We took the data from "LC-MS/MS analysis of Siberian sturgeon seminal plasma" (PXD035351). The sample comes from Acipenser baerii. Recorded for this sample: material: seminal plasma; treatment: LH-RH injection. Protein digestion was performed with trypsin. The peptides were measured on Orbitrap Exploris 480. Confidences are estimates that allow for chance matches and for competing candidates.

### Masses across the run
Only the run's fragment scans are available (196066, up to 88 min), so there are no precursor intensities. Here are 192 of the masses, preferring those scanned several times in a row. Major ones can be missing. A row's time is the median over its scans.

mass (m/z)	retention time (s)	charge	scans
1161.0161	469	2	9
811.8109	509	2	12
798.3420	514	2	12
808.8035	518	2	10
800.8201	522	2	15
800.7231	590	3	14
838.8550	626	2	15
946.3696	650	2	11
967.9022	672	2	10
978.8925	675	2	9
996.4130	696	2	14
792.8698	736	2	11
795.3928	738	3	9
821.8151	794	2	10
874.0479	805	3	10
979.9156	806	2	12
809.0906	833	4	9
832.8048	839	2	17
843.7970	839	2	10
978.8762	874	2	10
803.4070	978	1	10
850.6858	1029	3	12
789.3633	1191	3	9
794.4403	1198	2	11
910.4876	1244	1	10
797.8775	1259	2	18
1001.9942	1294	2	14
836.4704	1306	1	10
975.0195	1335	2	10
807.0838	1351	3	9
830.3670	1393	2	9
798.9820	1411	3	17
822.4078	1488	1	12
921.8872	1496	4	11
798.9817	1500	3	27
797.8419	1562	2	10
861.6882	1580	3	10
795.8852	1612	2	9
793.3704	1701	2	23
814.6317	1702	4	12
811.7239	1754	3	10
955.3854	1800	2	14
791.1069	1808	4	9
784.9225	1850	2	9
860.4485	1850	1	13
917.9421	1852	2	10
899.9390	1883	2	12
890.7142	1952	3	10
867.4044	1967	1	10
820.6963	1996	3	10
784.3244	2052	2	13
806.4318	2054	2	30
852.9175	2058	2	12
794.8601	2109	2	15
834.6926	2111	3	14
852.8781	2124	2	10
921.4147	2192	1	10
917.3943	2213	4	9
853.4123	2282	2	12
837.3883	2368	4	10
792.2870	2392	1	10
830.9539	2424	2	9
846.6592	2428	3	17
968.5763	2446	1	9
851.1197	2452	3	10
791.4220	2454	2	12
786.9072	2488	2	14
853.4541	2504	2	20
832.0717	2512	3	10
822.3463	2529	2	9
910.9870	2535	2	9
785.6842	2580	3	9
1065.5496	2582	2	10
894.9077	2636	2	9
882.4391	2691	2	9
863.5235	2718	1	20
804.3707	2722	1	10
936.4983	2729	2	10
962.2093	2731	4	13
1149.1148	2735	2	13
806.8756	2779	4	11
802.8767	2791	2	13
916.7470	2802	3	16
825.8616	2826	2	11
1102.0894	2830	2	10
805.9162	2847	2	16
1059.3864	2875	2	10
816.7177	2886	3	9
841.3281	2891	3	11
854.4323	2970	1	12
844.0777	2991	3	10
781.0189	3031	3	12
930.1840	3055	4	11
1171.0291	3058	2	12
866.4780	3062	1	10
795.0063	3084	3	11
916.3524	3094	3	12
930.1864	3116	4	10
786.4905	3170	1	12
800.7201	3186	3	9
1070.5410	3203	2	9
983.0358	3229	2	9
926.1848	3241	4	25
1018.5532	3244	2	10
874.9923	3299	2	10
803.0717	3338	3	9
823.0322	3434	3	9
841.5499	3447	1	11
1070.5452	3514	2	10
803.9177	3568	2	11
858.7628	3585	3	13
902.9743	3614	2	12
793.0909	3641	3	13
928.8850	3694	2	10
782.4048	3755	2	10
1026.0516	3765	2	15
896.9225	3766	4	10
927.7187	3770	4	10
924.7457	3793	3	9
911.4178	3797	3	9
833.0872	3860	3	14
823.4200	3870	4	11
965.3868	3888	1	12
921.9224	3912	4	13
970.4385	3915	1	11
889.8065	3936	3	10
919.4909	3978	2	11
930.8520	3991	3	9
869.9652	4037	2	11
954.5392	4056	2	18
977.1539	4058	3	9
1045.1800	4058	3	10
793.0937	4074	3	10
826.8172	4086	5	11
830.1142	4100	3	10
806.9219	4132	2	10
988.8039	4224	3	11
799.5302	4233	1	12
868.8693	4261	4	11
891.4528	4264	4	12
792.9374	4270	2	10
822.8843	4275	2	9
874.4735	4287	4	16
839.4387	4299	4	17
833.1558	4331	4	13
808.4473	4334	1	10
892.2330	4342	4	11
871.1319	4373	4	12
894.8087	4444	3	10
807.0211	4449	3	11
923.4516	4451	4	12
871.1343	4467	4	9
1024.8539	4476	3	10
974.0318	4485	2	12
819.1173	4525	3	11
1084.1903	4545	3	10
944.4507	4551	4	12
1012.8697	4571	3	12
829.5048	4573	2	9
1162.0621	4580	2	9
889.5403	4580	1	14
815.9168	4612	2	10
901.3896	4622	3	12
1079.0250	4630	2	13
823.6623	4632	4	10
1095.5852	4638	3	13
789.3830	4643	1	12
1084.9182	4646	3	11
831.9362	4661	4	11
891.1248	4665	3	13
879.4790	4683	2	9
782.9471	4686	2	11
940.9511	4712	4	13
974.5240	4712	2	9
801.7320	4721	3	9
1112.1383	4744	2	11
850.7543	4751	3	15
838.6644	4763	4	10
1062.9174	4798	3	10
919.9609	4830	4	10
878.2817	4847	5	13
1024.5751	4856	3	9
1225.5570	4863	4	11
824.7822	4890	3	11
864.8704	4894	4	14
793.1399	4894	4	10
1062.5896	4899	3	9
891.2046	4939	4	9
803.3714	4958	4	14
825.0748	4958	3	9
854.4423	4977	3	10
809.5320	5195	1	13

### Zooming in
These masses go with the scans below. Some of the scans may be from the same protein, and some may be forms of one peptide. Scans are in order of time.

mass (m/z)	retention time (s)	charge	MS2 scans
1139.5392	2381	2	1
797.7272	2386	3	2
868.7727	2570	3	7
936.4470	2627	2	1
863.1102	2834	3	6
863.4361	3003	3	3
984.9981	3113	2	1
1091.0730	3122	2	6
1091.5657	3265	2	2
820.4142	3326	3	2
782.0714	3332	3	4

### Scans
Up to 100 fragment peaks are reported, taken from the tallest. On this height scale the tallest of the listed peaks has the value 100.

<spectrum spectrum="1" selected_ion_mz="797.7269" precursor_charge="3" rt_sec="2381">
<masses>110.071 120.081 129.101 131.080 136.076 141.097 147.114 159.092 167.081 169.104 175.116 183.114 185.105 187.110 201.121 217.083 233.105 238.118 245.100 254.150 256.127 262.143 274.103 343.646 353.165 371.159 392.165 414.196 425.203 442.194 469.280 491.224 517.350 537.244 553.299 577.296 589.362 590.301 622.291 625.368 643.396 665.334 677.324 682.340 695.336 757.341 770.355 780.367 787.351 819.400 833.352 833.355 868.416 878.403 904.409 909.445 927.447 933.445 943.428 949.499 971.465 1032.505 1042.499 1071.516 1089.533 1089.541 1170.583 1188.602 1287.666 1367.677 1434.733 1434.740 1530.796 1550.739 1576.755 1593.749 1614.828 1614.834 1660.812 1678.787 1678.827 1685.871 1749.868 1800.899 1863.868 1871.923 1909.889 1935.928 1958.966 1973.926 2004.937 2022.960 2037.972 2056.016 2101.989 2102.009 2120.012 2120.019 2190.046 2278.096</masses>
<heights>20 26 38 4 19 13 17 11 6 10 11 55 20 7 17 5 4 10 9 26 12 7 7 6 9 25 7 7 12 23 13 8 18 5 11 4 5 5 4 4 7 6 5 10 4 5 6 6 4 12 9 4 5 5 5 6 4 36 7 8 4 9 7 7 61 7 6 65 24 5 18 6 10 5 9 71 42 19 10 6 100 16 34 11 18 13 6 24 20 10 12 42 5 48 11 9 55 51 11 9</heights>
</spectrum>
Fragment ions: y1 = 147.114; y2 = 262.143; y3 = 425.203; y4 = 553.299; y5 = 682.340; y6 = 819.400; y7 = 933.445; y8 = 1032.505; y9 = 1089.533; y10 = 1188.602; y11 = 1287.666; y12 = 1434.740; y14 = 1678.827; y15 = 1749.868; y17 = 1935.928; y18 = 2022.960; y19 = 2120.012; y21 = 2278.096; b2 = 201.121; y1-H2O = 129.101; y9-H2O = 1071.516; y10-H2O = 1170.583; y14-CH4SO = 1614.828; y14-H2O = 1660.812; y15-CH4SO = 1685.871; y16-CH4SO = 1800.899; y17-CH4SO = 1871.923; y18-CH4SO = 1958.966; y18-H2O = 2004.937; y19-CH4SO = 2056.016; y19-H2O = 2102.009; b2-H2O = 183.114; b3-H2O = 254.150; b8-H2O = 695.336; int SAD = 274.103; int PSAD = 371.159; int PM(+15.99)F = 392.165; int PSADA = 442.194; int PM(+15.99)FVV = 590.301; imm(H) = 110.071; imm(F) = 120.081; imm(Y) = 136.076
Call: ISAPSADAPM(+15.99)FVVGVNHEKYDK
Conf.: 0.85
Other candidates: ISAPSADAP(+15.99)MFVVGVNHEKYDK [0.10]
The fragments leave the site open.

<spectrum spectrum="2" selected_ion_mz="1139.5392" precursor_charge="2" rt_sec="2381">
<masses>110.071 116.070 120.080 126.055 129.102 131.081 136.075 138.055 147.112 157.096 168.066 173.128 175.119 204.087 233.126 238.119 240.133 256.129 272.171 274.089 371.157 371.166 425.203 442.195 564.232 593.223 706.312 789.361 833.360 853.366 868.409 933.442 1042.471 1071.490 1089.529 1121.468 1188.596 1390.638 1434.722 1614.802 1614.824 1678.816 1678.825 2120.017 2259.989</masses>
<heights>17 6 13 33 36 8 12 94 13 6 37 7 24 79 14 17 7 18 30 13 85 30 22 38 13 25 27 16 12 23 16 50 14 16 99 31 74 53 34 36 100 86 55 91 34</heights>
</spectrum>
Relative to scan 1, this peptide measures about 113.10 Da lighter. The peaks in common include that scan's y1, y3, y7, y9, y10, y12, y14 and y19.
Fragment ions: y1 = 147.112; y3 = 425.203; y7 = 933.442; y9 = 1089.529; y10 = 1188.596; y12 = 1434.722; y14 = 1678.825; y19 = 2120.017; b3 = 256.129; y1-H2O = 129.102; y14-CH4SO = 1614.824; b3-H2O = 238.119; a2 = 131.081; int PSAD = 371.157; int PSADA = 442.195; imm(H) = 110.071; imm(F) = 120.080; imm(Y) = 136.075
Call: SAPSADAPM(+15.99)FVVGVNHEKYDK
Conf.: 0.85
Other candidates: SAPSADAP(+15.99)MFVVGVNHEKYDK [0.05]
The fragments leave the site open.

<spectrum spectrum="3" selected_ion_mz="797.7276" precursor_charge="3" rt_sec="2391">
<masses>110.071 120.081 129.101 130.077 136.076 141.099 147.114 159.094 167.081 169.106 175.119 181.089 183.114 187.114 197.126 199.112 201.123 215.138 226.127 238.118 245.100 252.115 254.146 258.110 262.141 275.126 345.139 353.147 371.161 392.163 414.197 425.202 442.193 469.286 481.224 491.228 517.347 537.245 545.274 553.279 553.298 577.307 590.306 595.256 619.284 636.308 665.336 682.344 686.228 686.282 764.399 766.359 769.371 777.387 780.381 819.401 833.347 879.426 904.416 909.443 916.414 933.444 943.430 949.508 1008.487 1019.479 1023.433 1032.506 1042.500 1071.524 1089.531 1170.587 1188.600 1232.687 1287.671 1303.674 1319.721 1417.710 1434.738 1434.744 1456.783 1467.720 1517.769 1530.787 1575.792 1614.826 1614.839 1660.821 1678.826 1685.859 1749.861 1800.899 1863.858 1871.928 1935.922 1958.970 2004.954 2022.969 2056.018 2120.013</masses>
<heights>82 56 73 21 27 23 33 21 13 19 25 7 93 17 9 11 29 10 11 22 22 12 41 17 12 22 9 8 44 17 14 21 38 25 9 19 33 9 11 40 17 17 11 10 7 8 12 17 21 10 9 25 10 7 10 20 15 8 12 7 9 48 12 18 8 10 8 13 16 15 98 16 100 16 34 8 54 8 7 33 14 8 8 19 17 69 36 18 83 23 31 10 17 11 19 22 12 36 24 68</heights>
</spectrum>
The same precursor as scan 1 and at about the same time. Shared peaks include scan 1's y10, y11, y12, y14, y15, y17, y18 and y19.
Fragment ions: y1 = 147.114; y2 = 262.141; y3 = 425.202; y4 = 553.298; y5 = 682.344; y6 = 819.401; y7 = 933.444; y8 = 1032.506; y9 = 1089.531; y9^2 = 545.274; y10 = 1188.600; y11 = 1287.671; y12 = 1434.738; y14 = 1678.826; y15 = 1749.861; y17 = 1935.922; y18 = 2022.969; y19 = 2120.013; b2 = 201.123; y1-H2O = 129.101; y7-NH3 = 916.414; y9-H2O = 1071.524; y10-H2O = 1170.587; y12-NH3 = 1417.710; y13-CH4SO = 1517.769; y14-CH4SO = 1614.826; y14-H2O = 1660.821; y15-CH4SO = 1685.859; y16-CH4SO = 1800.899; y17-CH4SO = 1871.928; y18-CH4SO = 1958.970; y18-H2O = 2004.954; y19-CH4SO = 2056.018; b2-H2O = 183.114; b3-H2O = 254.146; int ADA = 258.110; int SADA = 345.139; int PM(+15.99)F = 392.163; int PSADA = 442.193; imm(H) = 110.071; imm(F) = 120.081; imm(Y) = 136.076
Call: ISAPSADAPM(+15.99)FVVGVNHEKYDK
Conf.: 0.80
Other candidates: ISAPSADAP(+15.99)MFVVGVNHEKYDK [0.15]
The fragments leave the site open.

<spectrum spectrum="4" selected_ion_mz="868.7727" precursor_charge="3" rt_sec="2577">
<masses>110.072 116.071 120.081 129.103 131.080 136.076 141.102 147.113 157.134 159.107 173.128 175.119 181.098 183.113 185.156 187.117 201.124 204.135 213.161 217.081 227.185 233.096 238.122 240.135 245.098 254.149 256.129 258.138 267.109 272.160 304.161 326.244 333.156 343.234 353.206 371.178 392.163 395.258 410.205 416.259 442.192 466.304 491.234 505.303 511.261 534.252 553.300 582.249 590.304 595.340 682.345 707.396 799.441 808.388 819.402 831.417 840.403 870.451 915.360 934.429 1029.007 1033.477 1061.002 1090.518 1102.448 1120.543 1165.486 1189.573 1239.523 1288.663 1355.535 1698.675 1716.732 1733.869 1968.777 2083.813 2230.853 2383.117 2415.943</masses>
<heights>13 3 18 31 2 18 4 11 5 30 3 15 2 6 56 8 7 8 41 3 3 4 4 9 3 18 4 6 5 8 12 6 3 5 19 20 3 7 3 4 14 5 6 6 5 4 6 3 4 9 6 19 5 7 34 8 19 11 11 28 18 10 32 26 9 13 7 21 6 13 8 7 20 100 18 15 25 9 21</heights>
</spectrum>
Relative to scan 1, this peptide measures about 213.14 Da heavier. Recurring here: that scan's y1, y4, y5 and y6.
Fragment ions: y1 = 147.113; y4 = 553.300; y5 = 682.345; y6 = 819.402; y6^2 = 410.205; y7 = 934.429; y9 = 1090.518; y10 = 1189.573; y11 = 1288.663; y14^2 = 840.403; y19^2 = 1061.002; b2 = 213.161; b3 = 326.244; y1-H2O = 129.103; y5-NH3^2 = 333.156; y14-H2O^2 = 831.417; y19-CH4SO^2 = 1029.007; b5-H2O = 466.304; int ISA-H2O = 254.149; int SAP = 256.129; int ISA = 272.160; int PM(+15.99)F = 392.163; int PSADA = 442.192; int PM(+15.99)FV = 491.234; int PM(+15.99)FVV = 590.304; imm(H) = 110.072; imm(F) = 120.081; imm(Y) = 136.076
Call: VIISAPSADAPM(+15.99)FVVGVN(+0.98)HEKYDK
Conf.: 0.90
Other candidates: VIISAPSADAP(+15.99)MFVVGVN(+0.98)HEKYDK [0.05]
The fragments leave the site open.

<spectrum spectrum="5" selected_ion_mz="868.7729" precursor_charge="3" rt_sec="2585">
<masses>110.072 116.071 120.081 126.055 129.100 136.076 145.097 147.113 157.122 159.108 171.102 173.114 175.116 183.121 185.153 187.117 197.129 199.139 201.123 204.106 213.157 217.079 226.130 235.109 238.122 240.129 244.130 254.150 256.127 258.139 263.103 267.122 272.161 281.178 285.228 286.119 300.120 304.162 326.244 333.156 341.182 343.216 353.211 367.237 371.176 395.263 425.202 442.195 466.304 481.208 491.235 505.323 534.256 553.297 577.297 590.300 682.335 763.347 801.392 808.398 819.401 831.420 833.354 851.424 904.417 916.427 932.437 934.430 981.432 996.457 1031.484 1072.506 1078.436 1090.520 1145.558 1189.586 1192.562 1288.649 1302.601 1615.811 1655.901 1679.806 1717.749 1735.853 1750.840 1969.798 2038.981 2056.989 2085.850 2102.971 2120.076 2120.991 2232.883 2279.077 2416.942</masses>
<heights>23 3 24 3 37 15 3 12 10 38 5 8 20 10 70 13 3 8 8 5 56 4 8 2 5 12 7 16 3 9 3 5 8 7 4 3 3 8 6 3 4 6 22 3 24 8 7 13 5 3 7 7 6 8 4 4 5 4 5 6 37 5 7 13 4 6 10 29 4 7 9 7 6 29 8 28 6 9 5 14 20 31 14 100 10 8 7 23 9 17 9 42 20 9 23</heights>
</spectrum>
The same precursor as scan 4 and at about the same time. Shared peaks include scan 4's y1, y4, y5, y6, y7, y9, y10 and y11.
Fragment ions: y1 = 147.113; y3 = 425.202; y4 = 553.297; y5 = 682.335; y6 = 819.401; y7 = 934.430; y9 = 1090.520; y10 = 1189.586; y11 = 1288.649; y14 = 1679.806; y15 = 1750.840; y19 = 2120.991; y21 = 2279.077; b2 = 213.157; b3 = 326.244; y2-H2O = 244.130; y5-NH3^2 = 333.156; y6-H2O = 801.392; y7-H2O = 916.427; y9-H2O = 1072.506; y14-CH4SO = 1615.811; y19-CH4SO = 2056.989; y19-H2O = 2102.971; b4-H2O = 395.263; b5-H2O = 466.304; int ISA-H2O = 254.150; int SAP = 256.127; int ISA = 272.161; int PSADA = 442.195; int PM(+15.99)FV = 491.235; int PM(+15.99)FVV = 590.300; imm(H) = 110.072; imm(F) = 120.081; imm(Y) = 136.076
Call: VIISAPSADAPM(+15.99)FVVGVN(+0.98)HEKYDK
Conf.: 0.90
Other candidates: VIISAPSADAP(+15.99)MFVVGVN(+0.98)HEKYDK [0.10]
The fragments leave the site open.

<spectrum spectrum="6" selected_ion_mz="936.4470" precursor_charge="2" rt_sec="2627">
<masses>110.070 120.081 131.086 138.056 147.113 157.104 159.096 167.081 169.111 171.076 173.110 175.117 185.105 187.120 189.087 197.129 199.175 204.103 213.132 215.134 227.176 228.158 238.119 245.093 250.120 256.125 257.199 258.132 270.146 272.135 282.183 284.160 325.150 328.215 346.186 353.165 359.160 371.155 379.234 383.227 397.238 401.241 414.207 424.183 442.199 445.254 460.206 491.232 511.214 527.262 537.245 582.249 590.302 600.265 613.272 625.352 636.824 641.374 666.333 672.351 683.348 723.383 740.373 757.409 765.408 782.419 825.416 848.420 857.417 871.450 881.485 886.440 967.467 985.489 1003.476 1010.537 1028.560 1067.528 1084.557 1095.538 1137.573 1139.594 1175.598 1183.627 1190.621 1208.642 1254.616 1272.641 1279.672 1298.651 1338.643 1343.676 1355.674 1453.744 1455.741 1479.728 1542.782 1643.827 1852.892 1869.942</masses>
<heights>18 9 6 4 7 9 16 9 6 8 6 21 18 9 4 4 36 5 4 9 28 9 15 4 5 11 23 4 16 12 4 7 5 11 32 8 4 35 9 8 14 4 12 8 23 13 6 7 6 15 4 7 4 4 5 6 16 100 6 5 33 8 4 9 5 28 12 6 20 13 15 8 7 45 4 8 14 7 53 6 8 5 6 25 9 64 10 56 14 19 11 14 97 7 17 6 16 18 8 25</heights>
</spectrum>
Compared with scan 2, the neutral mass is about 406.18 Da lighter. Recurring here: that scan's b3 and y1. Shifted by that mass: that scan's y7 to 527.262 (y4 here), y9 to 683.348 (y6 here), y10 to 782.419 (y7 here), y12 to 1028.560 (y9 here), y14 to 1272.641 (y11 here).
Fragment ions: y1 = 147.113; y4 = 527.262; y6 = 683.348; y7 = 782.419; y8 = 881.485; y9 = 1028.560; y10 = 1175.598; y11 = 1272.641; y11^2 = 636.824; y12 = 1343.676; y12^2 = 672.351; y16^2 = 857.417; b3 = 256.125; b7 = 600.265; y6-NH3 = 666.333; y9-H2O = 1010.537; y11-CH4SO = 1208.642; y11-H2O = 1254.616; y16-CH4SO^2 = 825.416; y16-H2O^2 = 848.420; b3-H2O = 238.119; b4-H2O = 325.150; b6-H2O = 511.214; b7-H2O = 582.249; int PSAD = 371.155; int PM(+15.99)FV = 491.232; int PM(+15.99)FVV = 590.302; imm(H) = 110.070; imm(F) = 120.081
Call: SAPSADAPM(+15.99)FVVGVNHEK
Conf.: 0.95
Other candidates: none

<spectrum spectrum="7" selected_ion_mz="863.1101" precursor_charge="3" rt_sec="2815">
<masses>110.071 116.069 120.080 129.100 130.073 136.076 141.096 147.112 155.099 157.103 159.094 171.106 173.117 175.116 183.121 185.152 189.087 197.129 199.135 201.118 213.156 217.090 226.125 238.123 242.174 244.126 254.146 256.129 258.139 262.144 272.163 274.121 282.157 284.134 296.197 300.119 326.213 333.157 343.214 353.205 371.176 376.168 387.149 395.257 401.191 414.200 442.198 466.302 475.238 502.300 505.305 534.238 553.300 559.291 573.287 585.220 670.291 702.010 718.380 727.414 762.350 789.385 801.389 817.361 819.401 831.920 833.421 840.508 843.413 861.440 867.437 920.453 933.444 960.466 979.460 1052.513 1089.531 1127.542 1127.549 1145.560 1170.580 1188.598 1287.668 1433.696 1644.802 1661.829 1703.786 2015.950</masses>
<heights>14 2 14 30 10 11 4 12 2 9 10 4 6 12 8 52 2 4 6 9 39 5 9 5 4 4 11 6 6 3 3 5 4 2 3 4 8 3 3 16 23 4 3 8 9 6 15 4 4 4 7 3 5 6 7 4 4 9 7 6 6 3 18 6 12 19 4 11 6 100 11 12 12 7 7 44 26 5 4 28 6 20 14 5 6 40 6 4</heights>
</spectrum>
Compared with scan 4, the neutral mass is about 16.99 Da lighter. The peaks in common include that scan's b2, y1, y4 and y6. Shifted by that mass, divided by the ion's charge: scan 4's y14^2 to 831.920, y19^2 to 1052.513.
Fragment ions: y1 = 147.112; y2 = 262.144; y4 = 553.300; y6 = 819.401; y7 = 933.444; y9 = 1089.531; y10 = 1188.598; y11 = 1287.668; y14^2 = 831.920; y15^2 = 867.437; y17^2 = 960.466; y19^2 = 1052.513; b2 = 213.156; y2-H2O = 244.126; y5-NH3^2 = 333.157; y6-H2O = 801.389; y10-H2O = 1170.580; y14-H2O = 1644.802; b5-H2O = 466.302; int SAP = 256.129; int ISA = 272.163; int PMF = 376.168; int PMFV = 475.238; imm(H) = 110.071; imm(F) = 120.080; imm(Y) = 136.076
Call: VIISAPSADAPMFVVGVNHEKYDK
Conf.: 0.99
Other candidates: none

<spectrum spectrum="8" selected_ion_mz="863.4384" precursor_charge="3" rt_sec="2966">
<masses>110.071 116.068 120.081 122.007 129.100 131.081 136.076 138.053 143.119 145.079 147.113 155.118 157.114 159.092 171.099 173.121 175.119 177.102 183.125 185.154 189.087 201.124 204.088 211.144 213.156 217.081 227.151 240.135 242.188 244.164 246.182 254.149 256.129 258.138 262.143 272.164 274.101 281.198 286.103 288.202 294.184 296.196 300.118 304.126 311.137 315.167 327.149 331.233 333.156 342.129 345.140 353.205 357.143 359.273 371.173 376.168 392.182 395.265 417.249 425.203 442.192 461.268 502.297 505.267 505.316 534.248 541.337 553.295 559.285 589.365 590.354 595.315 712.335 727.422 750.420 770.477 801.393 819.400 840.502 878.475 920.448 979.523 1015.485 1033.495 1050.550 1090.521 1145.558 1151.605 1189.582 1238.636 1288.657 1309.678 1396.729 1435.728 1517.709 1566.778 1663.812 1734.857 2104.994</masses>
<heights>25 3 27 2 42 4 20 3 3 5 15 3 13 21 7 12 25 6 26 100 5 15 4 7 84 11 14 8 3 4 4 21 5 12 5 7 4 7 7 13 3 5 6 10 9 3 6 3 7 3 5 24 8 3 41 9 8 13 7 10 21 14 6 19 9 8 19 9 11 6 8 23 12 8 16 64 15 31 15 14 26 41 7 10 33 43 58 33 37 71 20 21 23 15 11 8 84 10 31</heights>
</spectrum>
Against scan 7, the neutral mass is about 0.98 Da heavier. Recurring here: scan 7's b2, y1, y2, y4 and y6. Shifted by that mass: scan 7's y9 to 1090.521, y10 to 1189.582, y11 to 1288.657.
Fragment ions: y1 = 147.113; y2 = 262.143; y3 = 425.203; y4 = 553.295; y6 = 819.400; y8 = 1033.495; y9 = 1090.521; y10 = 1189.582; y11 = 1288.657; y12 = 1435.728; y13 = 1566.778; y14 = 1663.812; y15 = 1734.857; y19 = 2104.994; b2 = 213.156; y5-NH3^2 = 333.156; y6-H2O = 801.393; y8-H2O = 1015.485; b4-H2O = 395.265; int SAP = 256.129; int SAD = 274.101; int SADA = 345.140; int PMF = 376.168; int PSADA = 442.192; imm(H) = 110.071; imm(F) = 120.081; imm(Y) = 136.076
Call: VIISAPSADAPMFVVGVN(+0.98)HEKYDK
Conf.: 0.98
Other candidates: none

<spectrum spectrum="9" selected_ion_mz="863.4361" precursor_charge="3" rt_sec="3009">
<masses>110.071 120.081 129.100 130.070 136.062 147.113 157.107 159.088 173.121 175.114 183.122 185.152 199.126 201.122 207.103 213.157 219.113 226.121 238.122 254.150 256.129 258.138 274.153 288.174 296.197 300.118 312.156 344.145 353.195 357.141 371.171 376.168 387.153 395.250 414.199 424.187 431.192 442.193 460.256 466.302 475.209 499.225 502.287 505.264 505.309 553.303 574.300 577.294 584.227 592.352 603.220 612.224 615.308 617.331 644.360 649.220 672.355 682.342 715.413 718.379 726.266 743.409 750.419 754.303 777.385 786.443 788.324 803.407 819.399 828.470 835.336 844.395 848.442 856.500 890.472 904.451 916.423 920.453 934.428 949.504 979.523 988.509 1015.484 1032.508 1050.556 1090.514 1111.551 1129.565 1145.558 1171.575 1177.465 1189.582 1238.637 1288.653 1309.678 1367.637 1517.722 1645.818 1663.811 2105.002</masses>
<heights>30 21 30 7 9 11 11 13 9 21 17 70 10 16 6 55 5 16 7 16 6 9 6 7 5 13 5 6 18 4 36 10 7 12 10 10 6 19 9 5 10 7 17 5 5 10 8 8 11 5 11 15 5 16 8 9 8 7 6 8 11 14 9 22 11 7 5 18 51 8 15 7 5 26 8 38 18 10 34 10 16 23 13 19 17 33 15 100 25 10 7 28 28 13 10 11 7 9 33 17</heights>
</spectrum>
The same precursor as scan 8. The peaks in common include that scan's y1, y4, y6, y9, y10, y11, y14 and y19.
Fragment ions: y1 = 147.113; y4 = 553.303; y5 = 682.342; y6 = 819.399; y7 = 934.428; y9 = 1090.514; y10 = 1189.582; y11 = 1288.653; y14 = 1663.811; y19 = 2105.002; b2 = 213.157; y7-H2O = 916.423; y8-H2O = 1015.484; y10-H2O = 1171.575; y14-H2O = 1645.818; b5-H2O = 466.302; int SAP = 256.129; int PMF = 376.168; int PSADA = 442.193; imm(H) = 110.071; imm(F) = 120.081
Call: VIISAPSADAPMFVVGVN(+0.98)HEKYDK
Conf.: 0.90
Other candidates: none

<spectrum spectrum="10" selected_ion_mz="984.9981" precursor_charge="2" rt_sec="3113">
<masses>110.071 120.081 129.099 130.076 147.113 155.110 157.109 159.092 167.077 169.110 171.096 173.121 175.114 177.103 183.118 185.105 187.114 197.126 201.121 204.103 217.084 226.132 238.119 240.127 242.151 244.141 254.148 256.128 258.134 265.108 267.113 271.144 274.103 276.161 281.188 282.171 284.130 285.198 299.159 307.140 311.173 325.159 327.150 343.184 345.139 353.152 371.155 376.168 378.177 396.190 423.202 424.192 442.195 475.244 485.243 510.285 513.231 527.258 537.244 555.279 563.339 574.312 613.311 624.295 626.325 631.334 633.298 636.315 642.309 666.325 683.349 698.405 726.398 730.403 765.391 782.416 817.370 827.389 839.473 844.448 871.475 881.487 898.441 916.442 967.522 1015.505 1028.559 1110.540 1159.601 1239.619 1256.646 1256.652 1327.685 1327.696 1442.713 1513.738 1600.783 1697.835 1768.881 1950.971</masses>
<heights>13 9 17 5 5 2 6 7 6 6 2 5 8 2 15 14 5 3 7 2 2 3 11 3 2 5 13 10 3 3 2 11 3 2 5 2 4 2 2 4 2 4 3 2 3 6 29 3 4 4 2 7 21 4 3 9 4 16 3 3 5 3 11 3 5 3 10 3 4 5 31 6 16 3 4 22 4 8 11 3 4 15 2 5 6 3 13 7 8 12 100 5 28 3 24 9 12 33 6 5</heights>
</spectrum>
Against scan 6, this peptide measures about 97.10 Da heavier. The peaks in common include scan 6's y1, y4, y6, y7, y8 and y9.
Fragment ions: y1 = 147.113; y4 = 527.258; y5 = 626.325; y6 = 683.349; y7 = 782.416; y8 = 881.487; y9 = 1028.559; y10 = 1159.601; y11 = 1256.646; y12 = 1327.685; y14 = 1513.738; y15 = 1600.783; y16 = 1697.835; y17 = 1768.881; b2 = 201.121; b7 = 642.309; y3-NH3 = 396.190; y6-NH3 = 666.325; y7-NH3 = 765.391; y11-NH3 = 1239.619; b3-H2O = 254.148; b7-H2O = 624.295; int SAP-H2O = 238.119; int SAP = 256.128; int SAD = 274.103; int SADA = 345.139; int PSAD = 371.155; int PMF = 376.168; int PSADA = 442.195; imm(H) = 110.071; imm(F) = 120.081
Call: ISAPSADAPMFVVGVNHEK
Conf.: 0.99
Other candidates: none

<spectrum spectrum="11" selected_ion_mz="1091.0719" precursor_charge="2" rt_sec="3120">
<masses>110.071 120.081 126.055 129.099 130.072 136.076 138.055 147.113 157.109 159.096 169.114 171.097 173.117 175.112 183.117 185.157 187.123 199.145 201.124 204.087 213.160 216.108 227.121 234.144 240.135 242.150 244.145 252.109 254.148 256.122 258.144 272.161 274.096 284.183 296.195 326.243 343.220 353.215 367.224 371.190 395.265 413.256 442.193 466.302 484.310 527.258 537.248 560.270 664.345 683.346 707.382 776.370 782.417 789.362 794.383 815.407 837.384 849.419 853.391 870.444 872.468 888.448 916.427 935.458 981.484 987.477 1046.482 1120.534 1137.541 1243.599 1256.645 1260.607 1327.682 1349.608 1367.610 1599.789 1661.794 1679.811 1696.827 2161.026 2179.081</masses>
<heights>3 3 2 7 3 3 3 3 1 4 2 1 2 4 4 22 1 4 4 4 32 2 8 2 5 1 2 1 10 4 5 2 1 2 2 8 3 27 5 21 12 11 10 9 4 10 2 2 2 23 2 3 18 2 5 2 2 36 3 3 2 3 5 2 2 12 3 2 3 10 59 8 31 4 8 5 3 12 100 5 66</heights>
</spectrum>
Against scan 10, the neutral mass is about 212.15 Da heavier. Recurring here: that scan's y1, y4, y6, y7, y11 and y12.
Fragment ions: y1 = 147.113; y4 = 527.258; y6 = 683.346; y7 = 782.417; y11 = 1256.645; y12 = 1327.682; y12^2 = 664.345; y16^2 = 849.419; b2 = 213.160; b3 = 326.243; b5 = 484.310; y2-H2O = 258.144; y16-H2O = 1679.811; b4-H2O = 395.265; b5-H2O = 466.302; int ISA-H2O = 254.148; int ISA = 272.161; int PSADA = 442.193; imm(H) = 110.071; imm(F) = 120.081
Call: VIISAPSADAPMFVVGVNHEK
Conf.: 0.90
Other candidates: none

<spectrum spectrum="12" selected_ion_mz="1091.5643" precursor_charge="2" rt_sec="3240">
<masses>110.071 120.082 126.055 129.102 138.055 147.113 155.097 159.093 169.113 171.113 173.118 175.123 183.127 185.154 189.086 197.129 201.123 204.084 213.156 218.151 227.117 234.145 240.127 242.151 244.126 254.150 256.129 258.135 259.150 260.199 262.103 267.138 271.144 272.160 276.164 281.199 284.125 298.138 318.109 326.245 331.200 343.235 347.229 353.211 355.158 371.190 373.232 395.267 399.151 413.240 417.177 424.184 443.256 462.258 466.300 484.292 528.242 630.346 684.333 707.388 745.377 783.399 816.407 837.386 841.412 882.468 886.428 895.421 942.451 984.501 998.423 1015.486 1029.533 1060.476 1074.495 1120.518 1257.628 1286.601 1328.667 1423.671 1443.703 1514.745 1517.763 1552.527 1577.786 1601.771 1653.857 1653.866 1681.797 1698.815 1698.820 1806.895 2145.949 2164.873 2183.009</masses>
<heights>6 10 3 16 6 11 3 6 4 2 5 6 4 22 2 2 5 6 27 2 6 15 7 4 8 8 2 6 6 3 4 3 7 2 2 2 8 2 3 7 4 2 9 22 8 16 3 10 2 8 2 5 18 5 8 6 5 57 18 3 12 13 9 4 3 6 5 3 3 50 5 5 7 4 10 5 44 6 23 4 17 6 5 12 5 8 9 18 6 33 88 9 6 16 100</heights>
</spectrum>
Relative to scan 11, the neutral mass is about 0.98 Da heavier. The peaks in common include scan 11's b2, b3 and y1. Moved by the same mass: scan 11's y4 to 528.242, y6 to 684.333, y7 to 783.399, y11 to 1257.628, y12 to 1328.667.
Fragment ions: y1 = 147.113; y4 = 528.242; y6 = 684.333; y7 = 783.399; y8 = 882.468; y9 = 1029.533; y11 = 1257.628; y12 = 1328.667; y13 = 1443.703; y14 = 1514.745; y15 = 1601.771; y16 = 1698.815; b2 = 213.156; b3 = 326.245; y1-H2O = 129.102; y16-NH3 = 1681.797; y16-NH3^2 = 841.412; b4-H2O = 395.267; b5-H2O = 466.300; int ISA-H2O = 254.150; int SAP = 256.129; int ISA = 272.160; int DAP = 284.125; int VGVN(+0.98) = 371.190; imm(H) = 110.071; imm(F) = 120.082
Call: VIISAPSADAPMFVVGVN(+0.98)HEK
Conf.: 0.90
Other candidates: none

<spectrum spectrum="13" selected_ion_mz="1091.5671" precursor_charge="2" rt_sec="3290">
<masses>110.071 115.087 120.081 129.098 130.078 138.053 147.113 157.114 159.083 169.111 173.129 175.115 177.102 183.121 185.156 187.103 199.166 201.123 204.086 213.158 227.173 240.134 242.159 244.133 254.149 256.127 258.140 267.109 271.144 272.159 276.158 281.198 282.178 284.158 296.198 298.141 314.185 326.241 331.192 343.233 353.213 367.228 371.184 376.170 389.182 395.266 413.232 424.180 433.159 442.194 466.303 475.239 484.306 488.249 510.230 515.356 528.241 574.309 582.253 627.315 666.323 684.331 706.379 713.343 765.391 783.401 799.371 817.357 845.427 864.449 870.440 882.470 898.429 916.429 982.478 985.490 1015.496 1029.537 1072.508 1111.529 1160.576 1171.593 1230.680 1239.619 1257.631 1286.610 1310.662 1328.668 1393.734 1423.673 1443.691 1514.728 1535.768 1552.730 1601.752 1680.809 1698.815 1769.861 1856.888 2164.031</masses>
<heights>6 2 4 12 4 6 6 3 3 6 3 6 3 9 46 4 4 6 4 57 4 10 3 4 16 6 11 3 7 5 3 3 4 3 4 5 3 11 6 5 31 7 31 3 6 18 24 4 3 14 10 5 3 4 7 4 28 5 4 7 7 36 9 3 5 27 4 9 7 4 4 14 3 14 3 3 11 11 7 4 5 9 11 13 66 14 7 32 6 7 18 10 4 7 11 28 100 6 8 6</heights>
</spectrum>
Same precursor as scan 12. Shared peaks include scan 12's y8, y9, y11, y12, y13, y14, y15 and y16.
Fragment ions: y1 = 147.113; y2 = 276.158; y4 = 528.241; y5 = 627.315; y6 = 684.331; y7 = 783.401; y8 = 882.470; y9 = 1029.537; y10 = 1160.576; y11 = 1257.631; y12 = 1328.668; y13 = 1443.691; y14 = 1514.728; y15 = 1601.752; y16 = 1698.815; y17 = 1769.861; y18 = 1856.888; y19^2 = 985.490; b2 = 213.158; b3 = 326.241; b5 = 484.306; y2-H2O = 258.140; y4-H2O = 510.230; y6-H2O = 666.323; y7-H2O = 765.391; y8-H2O = 864.449; y11-H2O = 1239.619; y12-H2O = 1310.662; y13-H2O^2 = 713.343; y16-H2O = 1680.809; b4-H2O = 395.266; b5-H2O = 466.303; int IS-CO = 173.129; int IS = 201.123; int ISA-H2O = 254.149; int SAP = 256.127; int HE = 267.109; int ISA = 272.159; int PMF = 376.170; int PSADA = 442.194; int PMFV = 475.239; int PMFVV = 574.309; imm(H) = 110.071; imm(F) = 120.081
Call: VIISAPSADAPMFVVGVN(+0.98)HEK
Conf.: 0.95
Other candidates: none

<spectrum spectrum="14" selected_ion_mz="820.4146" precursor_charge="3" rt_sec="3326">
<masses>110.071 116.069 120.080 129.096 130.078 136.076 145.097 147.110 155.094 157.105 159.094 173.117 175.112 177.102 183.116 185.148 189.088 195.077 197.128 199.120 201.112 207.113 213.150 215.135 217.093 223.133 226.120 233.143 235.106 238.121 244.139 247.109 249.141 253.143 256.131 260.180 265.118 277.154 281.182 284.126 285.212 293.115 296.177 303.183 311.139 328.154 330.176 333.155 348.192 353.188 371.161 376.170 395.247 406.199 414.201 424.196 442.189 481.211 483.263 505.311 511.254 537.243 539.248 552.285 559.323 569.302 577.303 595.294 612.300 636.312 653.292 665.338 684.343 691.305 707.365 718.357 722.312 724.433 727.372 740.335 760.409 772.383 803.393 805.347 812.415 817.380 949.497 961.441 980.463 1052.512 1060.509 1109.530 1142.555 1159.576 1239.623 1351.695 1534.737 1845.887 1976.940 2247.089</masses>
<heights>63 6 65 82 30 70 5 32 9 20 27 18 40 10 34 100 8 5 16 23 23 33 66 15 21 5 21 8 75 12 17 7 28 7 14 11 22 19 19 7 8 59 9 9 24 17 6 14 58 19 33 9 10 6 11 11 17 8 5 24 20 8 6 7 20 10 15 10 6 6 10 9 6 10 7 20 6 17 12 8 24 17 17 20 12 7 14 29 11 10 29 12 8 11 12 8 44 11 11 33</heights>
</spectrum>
Against scan 7, the neutral mass is about 128.09 Da lighter. Shifted by that mass: scan 7's y6 to 691.305 (y5 here), y7 to 805.347 (y6 here), y9 to 961.441 (y8 here), y10 to 1060.509 (y9 here), y11 to 1159.576 (y10 here).
Fragment ions: y5 = 691.305; y6 = 805.347; y8 = 961.441; y9 = 1060.509; y10 = 1159.576; y13 = 1534.737; y14^2 = 803.393; y21 = 2247.089; y10-NH3 = 1142.555; imm(H) = 110.071; imm(F) = 120.080; imm(Y) = 136.076
Call: VIISAPSADAPMFVVGVNHEKYD
Conf.: 0.90
Other candidates: none

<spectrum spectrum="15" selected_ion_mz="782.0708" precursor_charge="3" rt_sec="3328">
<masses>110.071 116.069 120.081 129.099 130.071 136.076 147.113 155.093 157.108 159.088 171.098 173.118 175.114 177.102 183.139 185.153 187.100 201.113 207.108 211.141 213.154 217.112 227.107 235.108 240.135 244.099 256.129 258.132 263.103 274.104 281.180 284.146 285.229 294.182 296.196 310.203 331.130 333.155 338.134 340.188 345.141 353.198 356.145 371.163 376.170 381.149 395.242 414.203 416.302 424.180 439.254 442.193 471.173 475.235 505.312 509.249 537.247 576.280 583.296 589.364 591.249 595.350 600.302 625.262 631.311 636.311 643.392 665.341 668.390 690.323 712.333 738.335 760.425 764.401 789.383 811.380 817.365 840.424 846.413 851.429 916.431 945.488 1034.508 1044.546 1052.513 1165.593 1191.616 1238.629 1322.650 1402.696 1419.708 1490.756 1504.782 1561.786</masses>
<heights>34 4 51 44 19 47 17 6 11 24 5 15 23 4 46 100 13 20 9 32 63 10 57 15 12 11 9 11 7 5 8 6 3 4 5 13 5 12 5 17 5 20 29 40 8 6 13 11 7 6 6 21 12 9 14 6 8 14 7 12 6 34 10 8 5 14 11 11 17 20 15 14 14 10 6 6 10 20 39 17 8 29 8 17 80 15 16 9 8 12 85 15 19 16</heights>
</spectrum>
Against scan 14, the neutral mass is about 115.03 Da lighter. Moved by the same mass: scan 14's y5 to 576.280 (y4 here), y6 to 690.323 (y5 here), y8 to 846.413 (y7 here), y9 to 945.488 (y8 here), y10 to 1044.546 (y9 here).
Fragment ions: y4 = 576.280; y5 = 690.323; y6 = 789.383; y7 = 846.413; y8 = 945.488; y9 = 1044.546; y10 = 1191.616; y11 = 1322.650; y12 = 1419.708; y13 = 1490.756; b7 = 668.390; y12-NH3 = 1402.696; int SAP = 256.129; int SAD = 274.104; int SADA = 345.141; int PMF = 376.170; int NHE = 381.149; int PSADA = 442.193; int PMFV = 475.235; int NHEK = 509.249; imm(H) = 110.071; imm(F) = 120.081; imm(Y) = 136.076
Call: VIISAPSADAPMFVVGVNHEKY
Conf.: 0.99
Other candidates: none

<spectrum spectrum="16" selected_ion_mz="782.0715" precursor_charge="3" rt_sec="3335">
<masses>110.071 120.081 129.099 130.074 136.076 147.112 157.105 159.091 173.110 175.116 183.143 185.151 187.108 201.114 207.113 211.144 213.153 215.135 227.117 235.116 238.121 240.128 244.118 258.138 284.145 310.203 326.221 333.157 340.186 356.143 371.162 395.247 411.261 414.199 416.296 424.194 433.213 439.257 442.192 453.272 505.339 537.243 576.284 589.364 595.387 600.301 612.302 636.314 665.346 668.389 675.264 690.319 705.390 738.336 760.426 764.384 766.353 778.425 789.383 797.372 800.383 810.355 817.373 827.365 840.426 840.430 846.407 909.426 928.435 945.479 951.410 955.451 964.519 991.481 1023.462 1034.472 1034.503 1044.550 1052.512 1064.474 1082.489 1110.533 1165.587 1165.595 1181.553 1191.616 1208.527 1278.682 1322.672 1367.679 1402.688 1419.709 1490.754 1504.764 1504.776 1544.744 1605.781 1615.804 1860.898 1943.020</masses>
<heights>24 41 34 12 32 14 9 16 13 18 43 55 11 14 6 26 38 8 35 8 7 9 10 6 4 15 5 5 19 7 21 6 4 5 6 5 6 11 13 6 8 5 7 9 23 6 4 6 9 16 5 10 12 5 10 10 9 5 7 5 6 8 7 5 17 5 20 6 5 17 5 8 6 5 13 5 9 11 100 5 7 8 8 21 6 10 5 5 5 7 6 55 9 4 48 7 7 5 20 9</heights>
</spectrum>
Same precursor as scan 15 and at about the same time. Recurring here: that scan's y6, y7, y8, y9, y10, y11, y12 and y13.
Fragment ions: y4 = 576.284; y5 = 690.319; y6 = 789.383; y7 = 846.407; y8 = 945.479; y9 = 1044.550; y10 = 1191.616; y11 = 1322.672; y12 = 1419.709; y13 = 1490.754; y14 = 1605.781; y17 = 1860.898; b7 = 668.389; y8-NH3 = 928.435; y12-NH3 = 1402.688; int PSADA = 442.192; imm(H) = 110.071; imm(F) = 120.081; imm(Y) = 136.076
Call: VIISAPSADAPMFVVGVNHEKY
Conf.: 0.99
Other candidates: none

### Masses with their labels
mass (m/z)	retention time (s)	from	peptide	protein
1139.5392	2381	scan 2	SAPSADAPM(+15.99)FVVGVNHEKYDK (site uncertain)	Glyceraldehyde-3-phosphate dehydrogenase (A0A444UNJ5)
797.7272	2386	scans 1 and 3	ISAPSADAPM(+15.99)FVVGVNHEKYDK (site uncertain)	Glyceraldehyde-3-phosphate dehydrogenase (A0A444UNJ5)
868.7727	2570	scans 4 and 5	VIISAPSADAPM(+15.99)FVVGVN(+0.98)HEKYDK (site uncertain)	Glyceraldehyde-3-phosphate dehydrogenase (A0A444UNJ5)
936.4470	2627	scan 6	SAPSADAPM(+15.99)FVVGVNHEK	Glyceraldehyde-3-phosphate dehydrogenase (A0A444UNJ5)
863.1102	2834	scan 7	VIISAPSADAPMFVVGVNHEKYDK	Glyceraldehyde-3-phosphate dehydrogenase (A0A444UNJ5)
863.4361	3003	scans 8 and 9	VIISAPSADAPMFVVGVN(+0.98)HEKYDK	Glyceraldehyde-3-phosphate dehydrogenase (A0A444UNJ5)
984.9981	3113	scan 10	ISAPSADAPMFVVGVNHEK	Glyceraldehyde-3-phosphate dehydrogenase (A0A444UNJ5)
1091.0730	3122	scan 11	VIISAPSADAPMFVVGVNHEK	Glyceraldehyde-3-phosphate dehydrogenase (A0A444UNJ5)
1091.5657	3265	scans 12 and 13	VIISAPSADAPMFVVGVN(+0.98)HEK	Glyceraldehyde-3-phosphate dehydrogenase (A0A444UNJ5)
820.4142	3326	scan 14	VIISAPSADAPMFVVGVNHEKYD	Glyceraldehyde-3-phosphate dehydrogenase (A0A444UNJ5)
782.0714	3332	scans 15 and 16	VIISAPSADAPMFVVGVNHEKY	Glyceraldehyde-3-phosphate dehydrogenase (A0A444UNJ5)

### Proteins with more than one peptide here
- Scans 1, 2, 3, 4, 5, 6, 7, 8, 9, 10, 11, 12, 13, 14, 15 and 16: 8 peptides of Glyceraldehyde-3-phosphate dehydrogenase (EOD39_11521, A0A444UNJ5, Acipenser ruthenus). These scans cover residues 117-140 of its 333 residues.